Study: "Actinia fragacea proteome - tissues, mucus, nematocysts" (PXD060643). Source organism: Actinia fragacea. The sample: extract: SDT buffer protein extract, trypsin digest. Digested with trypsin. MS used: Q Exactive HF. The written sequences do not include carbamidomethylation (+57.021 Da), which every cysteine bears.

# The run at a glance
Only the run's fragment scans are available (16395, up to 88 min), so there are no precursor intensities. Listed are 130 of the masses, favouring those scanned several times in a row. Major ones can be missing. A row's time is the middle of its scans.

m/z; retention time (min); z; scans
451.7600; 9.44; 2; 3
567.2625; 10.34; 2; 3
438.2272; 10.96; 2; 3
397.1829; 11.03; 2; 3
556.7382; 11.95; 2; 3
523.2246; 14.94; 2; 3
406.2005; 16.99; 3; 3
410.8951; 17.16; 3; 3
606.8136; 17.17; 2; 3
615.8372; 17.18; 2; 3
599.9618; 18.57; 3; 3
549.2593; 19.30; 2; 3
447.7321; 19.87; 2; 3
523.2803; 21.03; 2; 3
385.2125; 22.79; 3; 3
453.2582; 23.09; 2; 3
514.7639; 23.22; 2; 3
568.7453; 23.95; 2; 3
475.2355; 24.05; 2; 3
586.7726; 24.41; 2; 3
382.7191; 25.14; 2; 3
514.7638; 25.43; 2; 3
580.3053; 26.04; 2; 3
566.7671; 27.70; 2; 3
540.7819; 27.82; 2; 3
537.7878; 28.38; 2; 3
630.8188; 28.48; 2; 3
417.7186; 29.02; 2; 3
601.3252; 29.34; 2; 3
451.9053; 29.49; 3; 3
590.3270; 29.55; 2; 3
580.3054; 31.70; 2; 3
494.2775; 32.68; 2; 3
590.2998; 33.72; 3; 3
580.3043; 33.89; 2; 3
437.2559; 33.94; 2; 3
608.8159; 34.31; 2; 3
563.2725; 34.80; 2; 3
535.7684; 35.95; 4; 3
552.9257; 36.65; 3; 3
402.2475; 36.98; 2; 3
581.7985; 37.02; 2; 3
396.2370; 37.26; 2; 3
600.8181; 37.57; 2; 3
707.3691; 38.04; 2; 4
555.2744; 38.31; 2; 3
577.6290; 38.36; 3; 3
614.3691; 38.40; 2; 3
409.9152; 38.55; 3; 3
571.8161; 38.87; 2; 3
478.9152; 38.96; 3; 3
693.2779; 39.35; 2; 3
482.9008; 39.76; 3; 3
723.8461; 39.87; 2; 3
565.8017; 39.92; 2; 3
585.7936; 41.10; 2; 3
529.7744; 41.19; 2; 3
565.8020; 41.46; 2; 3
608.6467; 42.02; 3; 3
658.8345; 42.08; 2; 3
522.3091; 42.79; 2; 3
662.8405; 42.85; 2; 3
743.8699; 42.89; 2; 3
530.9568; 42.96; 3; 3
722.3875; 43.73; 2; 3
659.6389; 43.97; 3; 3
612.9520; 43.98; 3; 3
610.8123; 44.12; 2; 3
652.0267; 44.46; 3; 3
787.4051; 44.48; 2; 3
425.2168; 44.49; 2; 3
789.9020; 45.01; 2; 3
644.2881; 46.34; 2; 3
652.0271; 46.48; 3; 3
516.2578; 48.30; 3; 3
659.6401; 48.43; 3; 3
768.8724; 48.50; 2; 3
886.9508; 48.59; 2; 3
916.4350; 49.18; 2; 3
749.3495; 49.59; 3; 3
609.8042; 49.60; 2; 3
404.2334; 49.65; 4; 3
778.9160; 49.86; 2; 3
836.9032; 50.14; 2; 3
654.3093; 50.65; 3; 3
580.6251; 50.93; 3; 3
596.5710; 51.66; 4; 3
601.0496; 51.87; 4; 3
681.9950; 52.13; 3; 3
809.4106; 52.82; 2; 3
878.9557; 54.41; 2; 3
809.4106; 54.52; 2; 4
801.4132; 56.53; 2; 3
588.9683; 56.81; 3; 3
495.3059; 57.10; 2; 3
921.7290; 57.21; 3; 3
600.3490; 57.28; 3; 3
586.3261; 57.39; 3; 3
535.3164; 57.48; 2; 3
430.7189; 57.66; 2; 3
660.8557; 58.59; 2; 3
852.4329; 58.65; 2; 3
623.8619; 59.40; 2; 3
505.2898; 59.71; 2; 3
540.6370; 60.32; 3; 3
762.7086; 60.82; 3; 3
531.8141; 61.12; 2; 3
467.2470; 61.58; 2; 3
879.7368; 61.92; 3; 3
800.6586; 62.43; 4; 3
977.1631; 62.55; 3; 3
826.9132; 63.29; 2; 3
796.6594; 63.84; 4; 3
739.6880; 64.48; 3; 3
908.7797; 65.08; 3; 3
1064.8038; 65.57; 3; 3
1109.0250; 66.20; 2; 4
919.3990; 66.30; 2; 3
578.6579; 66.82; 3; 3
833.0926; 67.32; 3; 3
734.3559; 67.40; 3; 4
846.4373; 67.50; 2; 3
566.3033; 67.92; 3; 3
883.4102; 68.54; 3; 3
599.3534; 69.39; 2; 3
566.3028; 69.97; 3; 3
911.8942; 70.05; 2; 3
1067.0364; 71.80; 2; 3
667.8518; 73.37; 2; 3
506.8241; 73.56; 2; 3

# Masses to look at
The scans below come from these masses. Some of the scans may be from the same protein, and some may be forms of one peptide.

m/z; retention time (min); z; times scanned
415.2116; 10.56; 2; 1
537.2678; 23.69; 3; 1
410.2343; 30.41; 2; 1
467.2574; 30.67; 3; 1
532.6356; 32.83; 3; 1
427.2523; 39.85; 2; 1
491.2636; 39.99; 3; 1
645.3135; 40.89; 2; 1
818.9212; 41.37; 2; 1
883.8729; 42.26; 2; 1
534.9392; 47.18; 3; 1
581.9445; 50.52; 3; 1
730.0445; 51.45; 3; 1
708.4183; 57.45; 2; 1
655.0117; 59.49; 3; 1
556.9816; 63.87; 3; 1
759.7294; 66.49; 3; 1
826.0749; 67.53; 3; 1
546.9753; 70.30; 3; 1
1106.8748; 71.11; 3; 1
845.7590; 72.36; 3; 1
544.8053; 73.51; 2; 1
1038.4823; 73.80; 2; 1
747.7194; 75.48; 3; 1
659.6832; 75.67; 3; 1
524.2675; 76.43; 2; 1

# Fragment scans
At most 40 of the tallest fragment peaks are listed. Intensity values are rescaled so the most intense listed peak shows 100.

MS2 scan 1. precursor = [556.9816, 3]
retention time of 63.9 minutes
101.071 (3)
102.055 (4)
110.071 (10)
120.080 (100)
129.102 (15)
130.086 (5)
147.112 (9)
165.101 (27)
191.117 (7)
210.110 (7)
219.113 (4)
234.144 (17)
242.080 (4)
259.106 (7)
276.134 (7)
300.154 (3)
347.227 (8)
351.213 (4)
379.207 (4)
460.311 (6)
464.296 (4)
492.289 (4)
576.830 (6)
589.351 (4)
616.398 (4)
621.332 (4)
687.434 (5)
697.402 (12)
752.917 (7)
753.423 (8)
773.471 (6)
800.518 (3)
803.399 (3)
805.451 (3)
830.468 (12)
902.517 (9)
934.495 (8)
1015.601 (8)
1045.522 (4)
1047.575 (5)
Proposed peptide: FQGLAHLEALEILSK (0.99)
From: Protein FAM114A2-like (LOC116308794, A0A6P8J5Y7, Actinia tenebrosa)
Identified fragments: 101.071 -> Q immonium, 102.055 -> E immonium, 110.071 -> H immonium, 120.080 -> F immonium, 129.102 -> y1-H2O, 130.086 -> y1-NH3, 147.112 -> y1, 234.144 -> y2, 259.106 -> b2-NH3, 276.134 -> b2, 347.227 -> y3, 379.207 -> int. GLAH, 460.311 -> y4, 576.830 -> y10²⁺, 589.351 -> y5, 697.402 -> y13²⁺, 752.917 -> b14-H2O²⁺, 753.423 -> b14-H2O²⁺+i, 773.471 -> y7, 902.517 -> y8, 1015.601 -> y9

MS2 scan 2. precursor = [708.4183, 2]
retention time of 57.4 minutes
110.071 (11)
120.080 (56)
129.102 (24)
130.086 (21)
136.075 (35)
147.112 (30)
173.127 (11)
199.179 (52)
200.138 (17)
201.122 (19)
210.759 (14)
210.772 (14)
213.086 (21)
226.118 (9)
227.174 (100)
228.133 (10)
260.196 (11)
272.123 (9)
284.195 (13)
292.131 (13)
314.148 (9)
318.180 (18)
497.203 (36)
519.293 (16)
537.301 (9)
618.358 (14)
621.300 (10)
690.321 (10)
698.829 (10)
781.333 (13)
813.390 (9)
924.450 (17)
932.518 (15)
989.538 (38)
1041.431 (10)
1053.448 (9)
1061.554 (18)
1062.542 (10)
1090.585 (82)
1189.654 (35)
Proposed peptide: ILVTGGSGLVGMAIK (0.99)
From: GDP-L-fucose synthase (LOC116294148, A0A6P8HY65, Actinia tenebrosa)
Identified fragments: 129.102 -> y1-H2O, 130.086 -> y1-NH3, 147.112 -> y1, 173.127 -> int. VT-CO, 199.179 -> a2, 201.122 -> int. VT, 227.174 -> b2, 260.196 -> y2, 519.293 -> y5, 618.358 -> y6, 932.518 -> y10, 989.538 -> y11, 1090.585 -> y12, 1189.654 -> y13

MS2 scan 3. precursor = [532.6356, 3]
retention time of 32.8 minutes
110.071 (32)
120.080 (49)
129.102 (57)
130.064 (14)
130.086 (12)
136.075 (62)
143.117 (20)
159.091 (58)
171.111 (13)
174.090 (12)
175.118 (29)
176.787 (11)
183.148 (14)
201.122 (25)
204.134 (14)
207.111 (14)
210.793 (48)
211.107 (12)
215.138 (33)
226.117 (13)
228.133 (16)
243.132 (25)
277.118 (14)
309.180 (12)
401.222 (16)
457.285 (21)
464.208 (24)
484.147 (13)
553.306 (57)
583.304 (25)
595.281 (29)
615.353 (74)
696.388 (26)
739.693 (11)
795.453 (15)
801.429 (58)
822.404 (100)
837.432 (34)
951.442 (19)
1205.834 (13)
Proposed peptide: KDEPLIVWGTGKPR (0.90)
From: GDP-L-fucose synthase (LOC116294148, A0A6P8HY65, Actinia tenebrosa)
Identified fragments: 159.091 -> W immonium, 175.118 -> y1, 226.117 -> b2-H2O, 401.222 -> y7²⁺, 457.285 -> y4, 583.304 -> b5, 615.353 -> y6, 696.388 -> b6, 795.453 -> b7, 801.429 -> y7

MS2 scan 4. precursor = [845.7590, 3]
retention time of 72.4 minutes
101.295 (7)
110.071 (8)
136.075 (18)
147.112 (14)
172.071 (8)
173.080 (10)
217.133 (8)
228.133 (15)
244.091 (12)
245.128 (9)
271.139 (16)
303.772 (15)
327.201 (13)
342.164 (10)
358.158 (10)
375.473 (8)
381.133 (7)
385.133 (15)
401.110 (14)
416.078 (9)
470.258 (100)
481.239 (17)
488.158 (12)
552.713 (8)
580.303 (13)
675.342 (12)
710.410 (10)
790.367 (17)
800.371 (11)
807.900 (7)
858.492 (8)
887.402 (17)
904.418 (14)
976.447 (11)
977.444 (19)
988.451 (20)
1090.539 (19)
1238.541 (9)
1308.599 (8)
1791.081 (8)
Proposed peptide: GNVQVVLPFLTESYTSSQDPPEK (0.90)
From: E1 ubiquitin-activating enzyme (LOC116294644, A0A6P8HP33, Actinia tenebrosa)
Identified fragments: 136.075 -> Y immonium, 147.112 -> y1, 172.071 -> b2, 217.133 -> int. PF-CO, 228.133 -> int. VQ, 244.091 -> int. QD, 245.128 -> int. PF, 271.139 -> b3, 327.201 -> int. VQV, 470.258 -> y4, 481.239 -> b5-NH3, 580.303 -> b6-NH3, 710.410 -> b7, 800.371 -> y7, 887.402 -> y8, 904.418 -> y16-H2O²⁺, 988.451 -> y9, 1238.541 -> y11

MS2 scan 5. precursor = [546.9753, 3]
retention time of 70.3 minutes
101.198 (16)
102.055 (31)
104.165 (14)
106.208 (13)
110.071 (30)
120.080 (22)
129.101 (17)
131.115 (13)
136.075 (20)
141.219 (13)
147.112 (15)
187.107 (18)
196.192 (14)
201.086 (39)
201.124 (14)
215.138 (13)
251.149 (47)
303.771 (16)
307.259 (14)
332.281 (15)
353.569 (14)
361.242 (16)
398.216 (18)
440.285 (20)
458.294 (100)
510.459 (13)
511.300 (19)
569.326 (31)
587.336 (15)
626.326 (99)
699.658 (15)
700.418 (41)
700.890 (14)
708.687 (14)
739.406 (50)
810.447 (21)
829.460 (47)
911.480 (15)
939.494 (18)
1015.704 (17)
Proposed peptide: HLFLDLAELEPTLK (0.99)
From: Methionine--tRNA ligase, cytoplasmic (LOC116307821, A0A6P8J327, Actinia tenebrosa)
Identified fragments: 102.055 -> E immonium, 110.071 -> H immonium, 120.080 -> F immonium, 129.101 -> y1-H2O, 147.112 -> y1, 201.086 -> int. AE, 215.138 -> int. TL, 251.149 -> b2, 361.242 -> y3, 398.216 -> b3, 440.285 -> y4-H2O, 458.294 -> y4, 511.300 -> b4, 569.326 -> y5-H2O, 587.336 -> y5, 626.326 -> b5, 700.418 -> y6, 739.406 -> b6, 810.447 -> b7, 829.460 -> y7, 939.494 -> b8

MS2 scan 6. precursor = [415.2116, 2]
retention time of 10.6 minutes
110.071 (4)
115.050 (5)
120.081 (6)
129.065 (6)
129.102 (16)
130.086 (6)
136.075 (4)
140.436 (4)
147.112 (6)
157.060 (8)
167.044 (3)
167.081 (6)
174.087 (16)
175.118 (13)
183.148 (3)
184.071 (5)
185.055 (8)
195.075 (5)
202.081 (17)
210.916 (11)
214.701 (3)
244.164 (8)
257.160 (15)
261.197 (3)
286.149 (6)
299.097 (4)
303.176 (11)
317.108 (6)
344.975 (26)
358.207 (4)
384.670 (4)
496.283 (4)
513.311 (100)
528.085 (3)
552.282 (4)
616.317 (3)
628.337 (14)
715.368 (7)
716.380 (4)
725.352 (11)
Proposed peptide: NSDPIQR (0.99)
From: ATP synthase-coupling factor 6, mitochondrial-like (LOC116295973, A0A6P8HWS3, Actinia tenebrosa)
Identified fragments: 174.087 -> a2, 175.118 -> y1, 184.071 -> b2-H2O, 185.055 -> b2-NH3, 202.081 -> b2, 257.160 -> y4²⁺, 286.149 -> y2-NH3, 299.097 -> b3-H2O, 303.176 -> y2, 317.108 -> b3, 496.283 -> y4-NH3, 513.311 -> y4, 628.337 -> y5, 715.368 -> y6

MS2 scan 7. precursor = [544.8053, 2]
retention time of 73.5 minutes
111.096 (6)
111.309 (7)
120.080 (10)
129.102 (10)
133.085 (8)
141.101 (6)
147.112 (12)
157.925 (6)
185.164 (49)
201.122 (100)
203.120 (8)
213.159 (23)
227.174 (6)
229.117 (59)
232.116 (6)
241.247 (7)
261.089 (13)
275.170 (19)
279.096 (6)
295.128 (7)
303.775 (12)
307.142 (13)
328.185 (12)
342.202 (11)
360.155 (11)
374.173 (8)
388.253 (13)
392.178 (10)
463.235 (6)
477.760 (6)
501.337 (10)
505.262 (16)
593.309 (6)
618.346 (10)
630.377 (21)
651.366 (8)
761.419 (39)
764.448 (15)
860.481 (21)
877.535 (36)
Proposed peptide: DLVMEILAGK (0.99)
From: D-aspartate oxidase-like (LOC116291477, A0A6P8HHS2, Actinia tenebrosa)
Identified fragments: 129.102 -> y1-H2O, 147.112 -> y1, 185.164 -> int. LV-CO, 201.122 -> a2, 213.159 -> int. LV, 227.174 -> int. IL, 229.117 -> b2, 261.089 -> int. ME, 275.170 -> y3, 328.185 -> b3, 360.155 -> int. VME, 374.173 -> int. MEI, 388.253 -> y4, 501.337 -> y5, 630.377 -> y6, 761.419 -> y7, 860.481 -> y8

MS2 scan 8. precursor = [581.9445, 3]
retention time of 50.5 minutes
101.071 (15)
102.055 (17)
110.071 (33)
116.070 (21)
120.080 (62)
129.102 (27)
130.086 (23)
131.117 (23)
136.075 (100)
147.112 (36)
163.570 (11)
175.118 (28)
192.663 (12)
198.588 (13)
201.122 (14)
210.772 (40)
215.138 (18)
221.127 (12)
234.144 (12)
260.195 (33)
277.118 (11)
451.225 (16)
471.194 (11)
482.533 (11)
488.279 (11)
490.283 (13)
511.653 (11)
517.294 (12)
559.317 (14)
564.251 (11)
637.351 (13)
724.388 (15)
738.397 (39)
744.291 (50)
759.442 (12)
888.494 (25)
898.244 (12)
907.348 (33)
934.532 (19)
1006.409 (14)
Proposed peptide: HGFETGDYVTFTEIK (0.99)
From: E1 ubiquitin-activating enzyme (LOC116294644, A0A6P8HP33, Actinia tenebrosa)
Identified fragments: 102.055 -> E immonium, 110.071 -> H immonium, 120.080 -> F immonium, 129.102 -> y1-H2O, 130.086 -> y1-NH3, 136.075 -> Y immonium, 147.112 -> y1, 201.122 -> int. VT, 260.195 -> y2, 277.118 -> int. FE, 471.194 -> b4, 490.283 -> y4, 637.351 -> y5, 738.397 -> y6, 744.291 -> b7, 907.348 -> b8, 1006.409 -> b9

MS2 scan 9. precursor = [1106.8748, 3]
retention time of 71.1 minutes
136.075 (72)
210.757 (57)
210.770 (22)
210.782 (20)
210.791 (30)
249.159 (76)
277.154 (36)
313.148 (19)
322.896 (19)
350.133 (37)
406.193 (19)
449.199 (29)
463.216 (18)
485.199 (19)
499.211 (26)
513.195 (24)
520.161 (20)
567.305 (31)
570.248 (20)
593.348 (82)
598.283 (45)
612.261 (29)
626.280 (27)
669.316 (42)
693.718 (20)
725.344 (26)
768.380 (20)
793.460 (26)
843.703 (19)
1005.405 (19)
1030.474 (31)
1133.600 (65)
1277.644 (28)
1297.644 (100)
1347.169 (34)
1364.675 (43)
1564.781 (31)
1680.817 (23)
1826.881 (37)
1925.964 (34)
Proposed peptide: YIEGYVPSQADAVVFDSLSGSPNESLPHALR (0.90)
From: Elongation factor 1-beta (LOC116294457, A0A6P8HZ19, Actinia tenebrosa)
Identified fragments: 136.075 -> Y immonium, 249.159 -> a2, 277.154 -> b2, 313.148 -> int. PSQ, 350.133 -> int. EGY, 406.193 -> b3, 449.199 -> int. EGYV, 463.216 -> b4, 499.211 -> int. PSQAD, 567.305 -> y10²⁺, 570.248 -> int. PSQADA, 593.348 -> y5, 598.283 -> a5, 626.280 -> b5, 725.344 -> b6, 793.460 -> y7, 1133.600 -> y10, 1277.644 -> y12, 1297.644 -> y25²⁺, 1347.169 -> y26²⁺, 1364.675 -> y13, 1564.781 -> y15, 1826.881 -> y17, 1925.964 -> y18

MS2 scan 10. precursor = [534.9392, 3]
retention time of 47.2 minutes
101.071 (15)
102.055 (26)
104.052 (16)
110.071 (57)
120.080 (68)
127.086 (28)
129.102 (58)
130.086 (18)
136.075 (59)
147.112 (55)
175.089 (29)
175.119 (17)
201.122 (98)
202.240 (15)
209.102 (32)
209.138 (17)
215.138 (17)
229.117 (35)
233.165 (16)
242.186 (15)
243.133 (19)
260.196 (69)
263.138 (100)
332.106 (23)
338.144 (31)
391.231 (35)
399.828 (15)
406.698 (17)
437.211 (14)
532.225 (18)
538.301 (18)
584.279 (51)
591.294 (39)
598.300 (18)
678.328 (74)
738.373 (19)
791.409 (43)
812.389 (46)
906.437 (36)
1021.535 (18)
Proposed peptide: VEAHFIDLSSEDLK (0.99)
From: Protein FAM114A2-like (LOC116308794, A0A6P8J5Y7, Actinia tenebrosa)
Identified fragments: 102.055 -> E immonium, 110.071 -> H immonium, 120.080 -> F immonium, 129.102 -> y1-H2O, 130.086 -> y1-NH3, 147.112 -> y1, 201.122 -> a2, 209.102 -> int. AH, 229.117 -> b2, 242.186 -> y2-H2O, 260.196 -> y2, 332.106 -> int. SED, 338.144 -> int. EAH, 406.698 -> b7²⁺, 437.211 -> b4, 584.279 -> b5, 591.294 -> y5, 678.328 -> y6, 791.409 -> y7, 812.389 -> b7, 906.437 -> y8

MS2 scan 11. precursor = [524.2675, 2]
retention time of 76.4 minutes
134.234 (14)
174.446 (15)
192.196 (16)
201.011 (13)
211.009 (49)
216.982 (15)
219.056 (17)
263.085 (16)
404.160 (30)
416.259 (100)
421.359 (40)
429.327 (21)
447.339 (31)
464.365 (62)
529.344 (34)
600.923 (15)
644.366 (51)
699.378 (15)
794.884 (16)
Proposed peptide: TGNMDLAIGR (0.90)
From: Polycystic kidney disease and receptor for egg jelly-related protein-like (LOC116296358, A0A6P8HXY1, Actinia tenebrosa)
Identified fragments: 404.160 -> b4, 416.259 -> y4, 529.344 -> y5, 644.366 -> y6

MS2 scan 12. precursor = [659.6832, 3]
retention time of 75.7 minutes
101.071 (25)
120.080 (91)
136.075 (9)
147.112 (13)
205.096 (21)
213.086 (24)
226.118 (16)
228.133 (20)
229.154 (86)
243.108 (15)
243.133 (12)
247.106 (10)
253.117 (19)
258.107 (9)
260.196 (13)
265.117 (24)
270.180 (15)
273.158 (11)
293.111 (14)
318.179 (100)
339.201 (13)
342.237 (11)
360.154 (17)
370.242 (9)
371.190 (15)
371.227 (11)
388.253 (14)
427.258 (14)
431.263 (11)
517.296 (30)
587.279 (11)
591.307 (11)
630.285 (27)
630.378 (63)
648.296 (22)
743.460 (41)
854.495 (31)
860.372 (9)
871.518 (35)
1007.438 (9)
Proposed peptide: EYLNQPDFVQILEQLK (0.99)
From: Stress-induced-phosphoprotein 1 (LOC116296946, A0A6P8I070, Actinia tenebrosa)
Identified fragments: 101.071 -> Q immonium, 120.080 -> F immonium, 136.075 -> Y immonium, 147.112 -> y1, 213.086 -> int. PD, 226.118 -> int. QP, 228.133 -> int. LN, 243.108 -> int. NQ, 243.133 -> int. LE, 258.107 -> int. EQ, 260.196 -> y2, 265.117 -> a2, 293.111 -> b2, 360.154 -> int. PDF, 370.242 -> y3-H2O, 371.190 -> int. LEQ, 371.227 -> y3-NH3, 388.253 -> y3, 427.258 -> y7-H2O²⁺, 517.296 -> y4, 587.279 -> int. PDFVQ, 630.285 -> b5-H2O, 630.378 -> y5, 648.296 -> b5, 743.460 -> y6, 854.495 -> y7-NH3, 860.372 -> b7, 871.518 -> y7, 1007.438 -> b8

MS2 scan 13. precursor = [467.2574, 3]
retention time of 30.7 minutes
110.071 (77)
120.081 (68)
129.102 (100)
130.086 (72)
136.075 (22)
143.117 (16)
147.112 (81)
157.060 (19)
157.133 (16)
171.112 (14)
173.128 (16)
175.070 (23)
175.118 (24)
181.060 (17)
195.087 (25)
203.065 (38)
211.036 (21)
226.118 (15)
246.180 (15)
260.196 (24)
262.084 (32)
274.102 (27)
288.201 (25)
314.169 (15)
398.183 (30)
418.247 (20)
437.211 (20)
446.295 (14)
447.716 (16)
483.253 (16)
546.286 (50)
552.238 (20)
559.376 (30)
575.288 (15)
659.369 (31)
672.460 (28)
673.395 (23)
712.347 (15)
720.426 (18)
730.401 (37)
Proposed peptide: HGLEDKDVVFIK (0.99)
From: Deoxynucleoside triphosphate triphosphohydrolase SAMHD1-like (LOC116299490, A0A6P8IA25, Actinia tenebrosa)
Identified fragments: 110.071 -> H immonium, 120.081 -> F immonium, 129.102 -> y1-H2O, 130.086 -> y1-NH3, 147.112 -> y1, 195.087 -> b2, 260.196 -> y2, 314.169 -> int. DVV, 398.183 -> b7²⁺, 437.211 -> b4, 447.716 -> b8²⁺, 552.238 -> b5, 720.426 -> y6

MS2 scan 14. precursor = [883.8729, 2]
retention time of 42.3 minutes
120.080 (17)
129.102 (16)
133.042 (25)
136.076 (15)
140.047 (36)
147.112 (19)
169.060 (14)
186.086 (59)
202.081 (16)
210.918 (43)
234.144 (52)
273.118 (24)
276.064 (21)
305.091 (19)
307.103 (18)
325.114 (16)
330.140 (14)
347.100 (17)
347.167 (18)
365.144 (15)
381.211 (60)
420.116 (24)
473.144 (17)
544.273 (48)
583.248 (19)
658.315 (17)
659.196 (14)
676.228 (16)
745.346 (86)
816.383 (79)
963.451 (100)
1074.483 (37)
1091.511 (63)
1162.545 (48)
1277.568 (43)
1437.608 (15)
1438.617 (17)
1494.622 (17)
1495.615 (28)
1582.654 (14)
Proposed peptide: ANSGCDAQFASNYFSK (0.99)
From: Melanotransferrin-like (LOC116303713, A0A6P8IS45, Actinia tenebrosa)
Identified fragments: 120.080 -> F immonium, 129.102 -> y1-H2O, 133.042 -> C(cam) immonium, 136.076 -> Y immonium, 147.112 -> y1, 169.060 -> b2-NH3, 186.086 -> b2, 202.081 -> int. NS, 234.144 -> y2, 273.118 -> b3, 276.064 -> int. CD, 305.091 -> int. SGC, 330.140 -> b4, 347.100 -> int. CDA, 347.167 -> int. AQF, 365.144 -> int. SNY, 381.211 -> y3, 420.116 -> int. SGCD, 473.144 -> b5-NH3, 544.273 -> y4, 658.315 -> y5, 676.228 -> b7, 745.346 -> y6, 816.383 -> y7, 963.451 -> y8, 1074.483 -> y9-NH3, 1091.511 -> y9, 1162.545 -> y10, 1277.568 -> y11, 1437.608 -> y12, 1438.617 -> y12+i, 1494.622 -> y13, 1495.615 -> y13+i

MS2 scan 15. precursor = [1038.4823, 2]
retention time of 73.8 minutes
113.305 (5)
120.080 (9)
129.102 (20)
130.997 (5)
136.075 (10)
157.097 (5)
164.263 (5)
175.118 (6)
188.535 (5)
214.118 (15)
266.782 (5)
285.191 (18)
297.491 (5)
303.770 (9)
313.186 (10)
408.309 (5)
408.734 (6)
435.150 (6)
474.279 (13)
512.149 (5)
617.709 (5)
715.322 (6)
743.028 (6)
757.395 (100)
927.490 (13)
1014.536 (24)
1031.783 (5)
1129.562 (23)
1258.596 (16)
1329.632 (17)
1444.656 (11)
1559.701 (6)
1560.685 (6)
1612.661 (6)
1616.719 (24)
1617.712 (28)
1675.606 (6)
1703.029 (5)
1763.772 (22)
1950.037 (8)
Proposed peptide: GVGVFGDDAEDSGIPADIWR (0.99)
From: Methionine--tRNA ligase, cytoplasmic (LOC116307821, A0A6P8J327, Actinia tenebrosa)
Identified fragments: 120.080 -> F immonium, 129.102 -> a2, 157.097 -> b2, 175.118 -> y1, 214.118 -> b3, 285.191 -> a4, 313.186 -> b4, 435.150 -> int. FGDD, 474.279 -> y3, 757.395 -> y6, 927.490 -> y8, 1014.536 -> y9, 1129.562 -> y10, 1258.596 -> y11, 1329.632 -> y12, 1444.656 -> y13, 1559.701 -> y14, 1616.719 -> y15, 1617.712 -> y15+i, 1763.772 -> y16

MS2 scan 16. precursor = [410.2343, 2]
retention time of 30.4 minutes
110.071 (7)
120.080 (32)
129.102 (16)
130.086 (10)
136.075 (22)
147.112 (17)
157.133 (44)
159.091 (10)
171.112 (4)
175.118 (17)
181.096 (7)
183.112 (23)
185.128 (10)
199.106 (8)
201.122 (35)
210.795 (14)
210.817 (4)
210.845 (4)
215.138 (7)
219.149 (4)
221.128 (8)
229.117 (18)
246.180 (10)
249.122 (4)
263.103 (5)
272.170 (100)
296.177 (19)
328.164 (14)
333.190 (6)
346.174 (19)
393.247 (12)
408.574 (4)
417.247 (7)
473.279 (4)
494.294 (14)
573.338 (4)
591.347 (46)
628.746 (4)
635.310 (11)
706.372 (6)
Proposed peptide: LDPTFVK (0.99)
From: Stress-induced-phosphoprotein 1 (LOC116296946, A0A6P8I070, Actinia tenebrosa)
Identified fragments: 120.080 -> F immonium, 129.102 -> y1-H2O, 130.086 -> y1-NH3, 147.112 -> y1, 201.122 -> a2, 229.117 -> b2, 246.180 -> y2, 296.177 -> y5²⁺, 328.164 -> int. PTF-H2O, 346.174 -> int. PTF, 393.247 -> y3, 494.294 -> y4, 573.338 -> y5-H2O, 591.347 -> y5, 706.372 -> y6

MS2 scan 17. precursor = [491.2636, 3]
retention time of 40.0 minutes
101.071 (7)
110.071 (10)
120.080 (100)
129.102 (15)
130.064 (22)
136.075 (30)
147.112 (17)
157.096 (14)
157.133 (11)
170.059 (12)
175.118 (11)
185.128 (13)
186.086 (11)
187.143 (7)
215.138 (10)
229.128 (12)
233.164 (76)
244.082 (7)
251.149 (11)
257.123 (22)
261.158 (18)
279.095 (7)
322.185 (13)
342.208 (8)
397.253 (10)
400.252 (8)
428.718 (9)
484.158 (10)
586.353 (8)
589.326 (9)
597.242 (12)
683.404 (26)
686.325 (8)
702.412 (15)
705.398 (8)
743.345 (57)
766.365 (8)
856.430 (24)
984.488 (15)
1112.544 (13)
Proposed peptide: FIVGAGAIGCEHLK (0.99)
From: E1 ubiquitin-activating enzyme (LOC116294644, A0A6P8HP33, Actinia tenebrosa)
Identified fragments: 110.071 -> H immonium, 120.080 -> F immonium, 129.102 -> y1-H2O, 147.112 -> y1, 157.096 -> int. VG, 157.133 -> int. AI-CO, 185.128 -> int. AI, 186.086 -> int. GAG, 233.164 -> a2, 251.149 -> int. HL, 257.123 -> int. GAGA, 261.158 -> b2, 397.253 -> y3, 428.718 -> y7²⁺, 484.158 -> int. GCEH, 686.325 -> y5, 743.345 -> y6, 856.430 -> y7, 984.488 -> y9, 1112.544 -> y11

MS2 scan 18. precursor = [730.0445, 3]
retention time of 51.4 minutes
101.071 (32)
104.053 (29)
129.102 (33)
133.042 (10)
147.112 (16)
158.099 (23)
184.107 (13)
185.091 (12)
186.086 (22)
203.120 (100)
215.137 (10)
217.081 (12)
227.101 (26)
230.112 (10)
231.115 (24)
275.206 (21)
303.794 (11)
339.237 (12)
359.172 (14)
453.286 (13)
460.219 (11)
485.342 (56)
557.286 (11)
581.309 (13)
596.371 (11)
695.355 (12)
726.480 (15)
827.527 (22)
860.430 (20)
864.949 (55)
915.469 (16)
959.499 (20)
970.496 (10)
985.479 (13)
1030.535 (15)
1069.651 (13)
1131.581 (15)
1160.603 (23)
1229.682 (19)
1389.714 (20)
Proposed peptide: MVQTPEICCELTLQPIKK (0.99)
From: Uroporphyrinogen decarboxylase (LOC116294833, A0A6P8HPR4, Actinia tenebrosa)
Identified fragments: 101.071 -> Q immonium, 104.053 -> M immonium, 129.102 -> y1-H2O, 133.042 -> C(cam) immonium, 147.112 -> y1, 203.120 -> a2, 215.137 -> int. LT, 227.101 -> int. PE, 230.112 -> int. QT, 231.115 -> b2, 275.206 -> y2, 339.237 -> int. PIK, 359.172 -> b3, 460.219 -> b4, 485.342 -> y4, 596.371 -> y5-NH3, 695.355 -> y11²⁺, 726.480 -> y6, 827.527 -> y7, 864.949 -> y14²⁺, 915.469 -> y15²⁺, 970.496 -> y16-H2O²⁺, 1069.651 -> y9, 1229.682 -> y10, 1389.714 -> y11

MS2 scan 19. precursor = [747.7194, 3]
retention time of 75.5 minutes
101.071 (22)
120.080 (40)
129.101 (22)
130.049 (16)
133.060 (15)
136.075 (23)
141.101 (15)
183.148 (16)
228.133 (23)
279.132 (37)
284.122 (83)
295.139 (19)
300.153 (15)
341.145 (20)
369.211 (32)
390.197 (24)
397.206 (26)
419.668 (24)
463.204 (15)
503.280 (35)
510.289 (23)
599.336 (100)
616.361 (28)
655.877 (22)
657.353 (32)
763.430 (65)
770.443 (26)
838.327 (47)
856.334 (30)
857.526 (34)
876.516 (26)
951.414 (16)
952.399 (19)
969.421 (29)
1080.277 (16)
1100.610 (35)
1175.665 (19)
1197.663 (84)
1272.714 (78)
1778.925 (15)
Proposed peptide: EGDQNPNTIPADIIFIIQDK (0.90)
From: DnaJ homolog subfamily B member 1-like (LOC116302461, A0A6P8ILD3, Actinia tenebrosa)
Identified fragments: 101.071 -> Q immonium, 120.080 -> F immonium, 129.101 -> y1-H2O, 284.122 -> int. PAD, 300.153 -> int. ADI, 390.197 -> y3, 397.206 -> int. IPAD, 503.280 -> y4, 510.289 -> int. PADII, 599.336 -> y5-NH3, 616.361 -> y5, 657.353 -> int. PADIIF, 763.430 -> y6, 838.327 -> b8-H2O, 856.334 -> b8, 876.516 -> y7, 951.414 -> b9-H2O, 952.399 -> b9-NH3, 969.421 -> b9, 1175.665 -> y10, 1272.714 -> y11

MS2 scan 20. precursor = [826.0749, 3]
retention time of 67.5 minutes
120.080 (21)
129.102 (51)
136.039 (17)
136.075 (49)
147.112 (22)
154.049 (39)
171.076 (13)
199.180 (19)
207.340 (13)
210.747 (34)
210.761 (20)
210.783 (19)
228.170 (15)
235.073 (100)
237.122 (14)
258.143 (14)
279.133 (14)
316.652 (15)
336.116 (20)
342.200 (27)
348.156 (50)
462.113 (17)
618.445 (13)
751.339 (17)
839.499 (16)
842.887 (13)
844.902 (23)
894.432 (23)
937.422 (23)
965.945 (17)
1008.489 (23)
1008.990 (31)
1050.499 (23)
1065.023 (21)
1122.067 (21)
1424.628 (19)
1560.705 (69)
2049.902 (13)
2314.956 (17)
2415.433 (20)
Proposed peptide: SM(ox)IILDVKPWDDETDLAEIEK (0.90)
From: Elongation factor 1-beta (LOC116294457, A0A6P8HZ19, Actinia tenebrosa)
Identified fragments: 129.102 -> y1-H2O, 147.112 -> y1, 171.076 -> b2-CH4SO, 235.073 -> b2, 258.143 -> y2-H2O, 342.200 -> int. ILD, 348.156 -> b3, 844.902 -> y14²⁺, 894.432 -> y15²⁺, 1008.489 -> y17²⁺, 1008.990 -> y17²⁺+i, 1065.023 -> y18²⁺, 1560.705 -> y13

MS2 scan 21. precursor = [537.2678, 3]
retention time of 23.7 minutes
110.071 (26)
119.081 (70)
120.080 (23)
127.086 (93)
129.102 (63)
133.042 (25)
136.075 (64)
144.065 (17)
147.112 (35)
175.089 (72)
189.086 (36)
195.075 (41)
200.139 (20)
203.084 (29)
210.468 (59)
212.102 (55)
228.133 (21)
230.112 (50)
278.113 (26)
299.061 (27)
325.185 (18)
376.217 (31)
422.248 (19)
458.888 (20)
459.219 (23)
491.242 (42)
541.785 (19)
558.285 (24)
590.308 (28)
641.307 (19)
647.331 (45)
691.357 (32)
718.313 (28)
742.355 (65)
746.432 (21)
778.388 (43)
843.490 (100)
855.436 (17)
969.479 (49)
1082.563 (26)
Proposed peptide: AMNPNLNITSHQNR (0.98)
From: E1 ubiquitin-activating enzyme (LOC116294644, A0A6P8HP33, Actinia tenebrosa)
Identified fragments: 110.071 -> H immonium, 175.089 -> a2, 203.084 -> b2, 325.185 -> int. PNL, 541.785 -> y9²⁺, 641.307 -> b6, 647.331 -> y11²⁺, 742.355 -> y6, 855.436 -> y7, 969.479 -> b9, 1082.563 -> y9
Further peaks fit a co-eluting peptide: DTNKVCISTVDGTAK/3 at m/z 536.93, with 147.112 -> y1, 376.217 -> y4, 459.219 -> b4, 491.242 -> y5, 558.285 -> b5, 590.308 -> y6, 691.357 -> y7, 718.313 -> b6, 778.388 -> y8

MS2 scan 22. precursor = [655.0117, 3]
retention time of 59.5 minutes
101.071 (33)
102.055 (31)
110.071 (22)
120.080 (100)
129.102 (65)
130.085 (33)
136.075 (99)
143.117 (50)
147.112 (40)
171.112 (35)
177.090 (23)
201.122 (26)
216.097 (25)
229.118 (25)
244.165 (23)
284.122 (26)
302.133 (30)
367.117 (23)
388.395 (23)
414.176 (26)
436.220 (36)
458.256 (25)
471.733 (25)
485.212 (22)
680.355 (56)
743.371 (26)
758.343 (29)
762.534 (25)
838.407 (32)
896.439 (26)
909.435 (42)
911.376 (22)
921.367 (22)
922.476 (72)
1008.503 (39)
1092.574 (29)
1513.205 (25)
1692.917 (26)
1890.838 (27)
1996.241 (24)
Proposed peptide: TDKLPGMQAVEIYEQIK (0.90)
From: E1 ubiquitin-activating enzyme (LOC116294644, A0A6P8HP33, Actinia tenebrosa)
Identified fragments: 101.071 -> Q immonium, 102.055 -> E immonium, 129.102 -> y1-H2O, 130.085 -> y1-NH3, 136.075 -> Y immonium, 147.112 -> y1, 414.176 -> int. PGMQ, 436.220 -> b8²⁺, 458.256 -> b4, 471.733 -> b9²⁺, 485.212 -> int. PGMQA, 680.355 -> y5, 743.371 -> b7, 922.476 -> y7, 1092.574 -> y9

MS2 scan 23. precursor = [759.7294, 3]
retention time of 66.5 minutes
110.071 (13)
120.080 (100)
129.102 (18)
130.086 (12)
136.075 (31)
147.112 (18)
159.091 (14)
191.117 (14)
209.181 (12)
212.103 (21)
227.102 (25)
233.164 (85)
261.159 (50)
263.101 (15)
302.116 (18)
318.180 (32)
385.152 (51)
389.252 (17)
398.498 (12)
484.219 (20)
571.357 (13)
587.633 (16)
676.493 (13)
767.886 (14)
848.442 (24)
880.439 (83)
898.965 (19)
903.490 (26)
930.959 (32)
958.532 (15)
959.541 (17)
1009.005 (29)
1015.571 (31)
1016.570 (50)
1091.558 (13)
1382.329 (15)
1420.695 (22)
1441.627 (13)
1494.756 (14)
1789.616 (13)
Proposed peptide: LFGVTPEIEAEIEKEM(ox)GQIK (0.90)
From: ATP synthase-coupling factor 6, mitochondrial-like (LOC116295973, A0A6P8HWS3, Actinia tenebrosa)
Identified fragments: 120.080 -> F immonium, 129.102 -> y1-H2O, 130.086 -> y1-NH3, 147.112 -> y1, 227.102 -> int. PE, 233.164 -> a2, 261.159 -> b2, 318.180 -> b3, 848.442 -> y15-CH4SO²⁺, 880.439 -> y15²⁺, 898.965 -> y16-CH4SO²⁺, 930.959 -> y16²⁺, 1009.005 -> y18²⁺, 1420.695 -> y12

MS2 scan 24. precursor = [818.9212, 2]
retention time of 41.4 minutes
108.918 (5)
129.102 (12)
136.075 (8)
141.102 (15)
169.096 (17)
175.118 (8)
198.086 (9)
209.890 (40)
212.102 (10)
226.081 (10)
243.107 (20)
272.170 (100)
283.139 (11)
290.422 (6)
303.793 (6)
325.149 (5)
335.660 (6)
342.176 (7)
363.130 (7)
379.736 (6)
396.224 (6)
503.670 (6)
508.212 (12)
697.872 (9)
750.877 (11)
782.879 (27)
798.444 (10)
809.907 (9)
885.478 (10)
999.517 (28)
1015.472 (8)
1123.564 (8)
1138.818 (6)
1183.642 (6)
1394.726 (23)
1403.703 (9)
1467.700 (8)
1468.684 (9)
Proposed peptide: QNPNALNSGLLQDPR (0.99)
From: Stress-induced-phosphoprotein 1 (LOC116296946, A0A6P8I070, Actinia tenebrosa)
Identified fragments: 175.118 -> y1, 212.102 -> int. NP, 226.081 -> b2-NH3, 243.107 -> b2, 272.170 -> y2, 283.139 -> int. PNA, 396.224 -> int. PNAL, 508.212 -> b5-NH3, 697.872 -> y13²⁺, 798.444 -> y7, 809.907 -> parent-H2O²⁺, 885.478 -> y8, 999.517 -> y9, 1183.642 -> y11, 1394.726 -> y13

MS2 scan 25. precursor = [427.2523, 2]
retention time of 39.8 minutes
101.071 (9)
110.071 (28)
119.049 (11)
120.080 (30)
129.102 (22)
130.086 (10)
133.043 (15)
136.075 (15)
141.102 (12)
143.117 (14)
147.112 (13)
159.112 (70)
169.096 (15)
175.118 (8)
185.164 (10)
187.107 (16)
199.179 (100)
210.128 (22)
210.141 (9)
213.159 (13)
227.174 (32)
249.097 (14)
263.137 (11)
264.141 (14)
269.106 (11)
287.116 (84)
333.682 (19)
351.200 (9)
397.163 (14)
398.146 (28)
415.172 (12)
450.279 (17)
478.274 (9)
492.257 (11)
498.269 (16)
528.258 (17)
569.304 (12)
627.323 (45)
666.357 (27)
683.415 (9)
Proposed peptide: unassigned

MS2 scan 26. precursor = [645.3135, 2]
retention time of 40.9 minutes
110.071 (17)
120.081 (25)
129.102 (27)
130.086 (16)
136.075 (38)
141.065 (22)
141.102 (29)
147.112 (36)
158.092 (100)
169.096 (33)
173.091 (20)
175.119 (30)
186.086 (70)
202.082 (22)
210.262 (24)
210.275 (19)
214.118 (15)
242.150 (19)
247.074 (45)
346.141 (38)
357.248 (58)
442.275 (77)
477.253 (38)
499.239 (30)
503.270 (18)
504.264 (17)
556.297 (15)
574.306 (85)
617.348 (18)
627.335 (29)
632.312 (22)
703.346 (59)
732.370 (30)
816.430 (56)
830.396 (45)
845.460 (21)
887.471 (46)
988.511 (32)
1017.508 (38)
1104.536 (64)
Proposed peptide: NASGDIDIDEIK (0.99)
From: E1 ubiquitin-activating enzyme (LOC116294644, A0A6P8HP33, Actinia tenebrosa)
Identified fragments: 129.102 -> y1-H2O, 130.086 -> y1-NH3, 147.112 -> y1, 158.092 -> a2, 186.086 -> b2, 504.264 -> y4, 617.348 -> y5, 732.370 -> y6, 845.460 -> y7, 1017.508 -> y9, 1104.536 -> y10

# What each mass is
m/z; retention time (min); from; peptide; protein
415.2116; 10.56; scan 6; NSDPIQR; ATP synthase-coupling factor 6, mitochondrial-like (A0A6P8HWS3)
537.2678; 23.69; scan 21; AMNPNLNITSHQNR; E1 ubiquitin-activating enzyme (A0A6P8HP33)
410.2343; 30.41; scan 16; LDPTFVK; Stress-induced-phosphoprotein 1 (A0A6P8I070)
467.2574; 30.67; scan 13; HGLEDKDVVFIK; Deoxynucleoside triphosphate triphosphohydrolase SAMHD1-like (A0A6P8IA25)
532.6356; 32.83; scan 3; KDEPLIVWGTGKPR; GDP-L-fucose synthase (A0A6P8HY65)
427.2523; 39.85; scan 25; unknown; -
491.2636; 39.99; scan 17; FIVGAGAIGCEHLK; E1 ubiquitin-activating enzyme (A0A6P8HP33)
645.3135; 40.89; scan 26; NASGDIDIDEIK; E1 ubiquitin-activating enzyme (A0A6P8HP33)
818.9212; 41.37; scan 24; QNPNALNSGLLQDPR; Stress-induced-phosphoprotein 1 (A0A6P8I070)
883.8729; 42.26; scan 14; ANSGCDAQFASNYFSK; Melanotransferrin-like (A0A6P8IS45)
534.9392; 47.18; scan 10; VEAHFIDLSSEDLK; Protein FAM114A2-like (A0A6P8J5Y7)
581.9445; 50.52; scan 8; HGFETGDYVTFTEIK; E1 ubiquitin-activating enzyme (A0A6P8HP33)
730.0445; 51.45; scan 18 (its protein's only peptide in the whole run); MVQTPEICCELTLQPIKK; Uroporphyrinogen decarboxylase (A0A6P8HPR4) (rests on one peptide)
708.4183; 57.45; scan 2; ILVTGGSGLVGMAIK; GDP-L-fucose synthase (A0A6P8HY65)
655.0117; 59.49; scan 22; TDKLPGMQAVEIYEQIK; E1 ubiquitin-activating enzyme (A0A6P8HP33)
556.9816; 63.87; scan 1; FQGLAHLEALEILSK; Protein FAM114A2-like (A0A6P8J5Y7)
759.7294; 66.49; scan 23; LFGVTPEIEAEIEKEM(ox)GQIK; ATP synthase-coupling factor 6, mitochondrial-like (A0A6P8HWS3)
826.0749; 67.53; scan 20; SM(ox)IILDVKPWDDETDLAEIEK; Elongation factor 1-beta (A0A6P8HZ19)
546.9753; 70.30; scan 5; HLFLDLAELEPTLK; Methionine--tRNA ligase, cytoplasmic (A0A6P8J327)
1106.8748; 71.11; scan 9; YIEGYVPSQADAVVFDSLSGSPNESLPHALR; Elongation factor 1-beta (A0A6P8HZ19)
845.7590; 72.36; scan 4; GNVQVVLPFLTESYTSSQDPPEK; E1 ubiquitin-activating enzyme (A0A6P8HP33)
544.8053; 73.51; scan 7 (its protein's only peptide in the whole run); DLVMEILAGK; D-aspartate oxidase-like (A0A6P8HHS2) (rests on one peptide)
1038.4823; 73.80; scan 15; GVGVFGDDAEDSGIPADIWR; Methionine--tRNA ligase, cytoplasmic (A0A6P8J327)
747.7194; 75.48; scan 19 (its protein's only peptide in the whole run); EGDQNPNTIPADIIFIIQDK; DnaJ homolog subfamily B member 1-like (A0A6P8ILD3) (rests on one peptide)
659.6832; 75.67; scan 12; EYLNQPDFVQILEQLK; Stress-induced-phosphoprotein 1 (A0A6P8I070)
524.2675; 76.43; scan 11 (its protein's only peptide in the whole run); TGNMDLAIGR; Polycystic kidney disease and receptor for egg jelly-related protein-like (A0A6P8HXY1) (rests on one peptide)

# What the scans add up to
- Scans 1 and 10: 2 peptides of Protein FAM114A2-like (LOC116308794, A0A6P8J5Y7, Actinia tenebrosa). These scans cover residues 441-455 and 461-474 of its 676 residues.
- Scans 2 and 3: 2 peptides of GDP-L-fucose synthase (LOC116294148, A0A6P8HY65, Actinia tenebrosa). These scans cover residues 8-22 and 199-212 of its 319 residues.
- Scans 4, 8, 17, 21, 22 and 26: 6 peptides of E1 ubiquitin-activating enzyme (LOC116294644, A0A6P8HP33, Actinia tenebrosa). These scans cover residues 246-260, 475-488, 541-554, 608-630, 679-695 and 822-833 of its 1063 residues.
- Scans 5 and 15: 2 peptides of Methionine--tRNA ligase, cytoplasmic (LOC116307821, A0A6P8J327, Actinia tenebrosa). These scans cover residues 496-509 and 646-665 of its 890 residues.
- Scans 6 and 23: 2 peptides of ATP synthase-coupling factor 6, mitochondrial-like (LOC116295973, A0A6P8HWS3, Actinia tenebrosa). These scans cover residues 39-45 and 64-83 of its 102 residues.
- Scans 9 and 20: 2 peptides of Elongation factor 1-beta (LOC116294457, A0A6P8HZ19, Actinia tenebrosa). These scans cover residues 24-54 and 141-161 of its 226 residues.
- Scans 12, 16 and 24: 3 peptides of Stress-induced-phosphoprotein 1 (LOC116296946, A0A6P8I070, Actinia tenebrosa). These scans cover residues 147-177 and 433-439 of its 552 residues.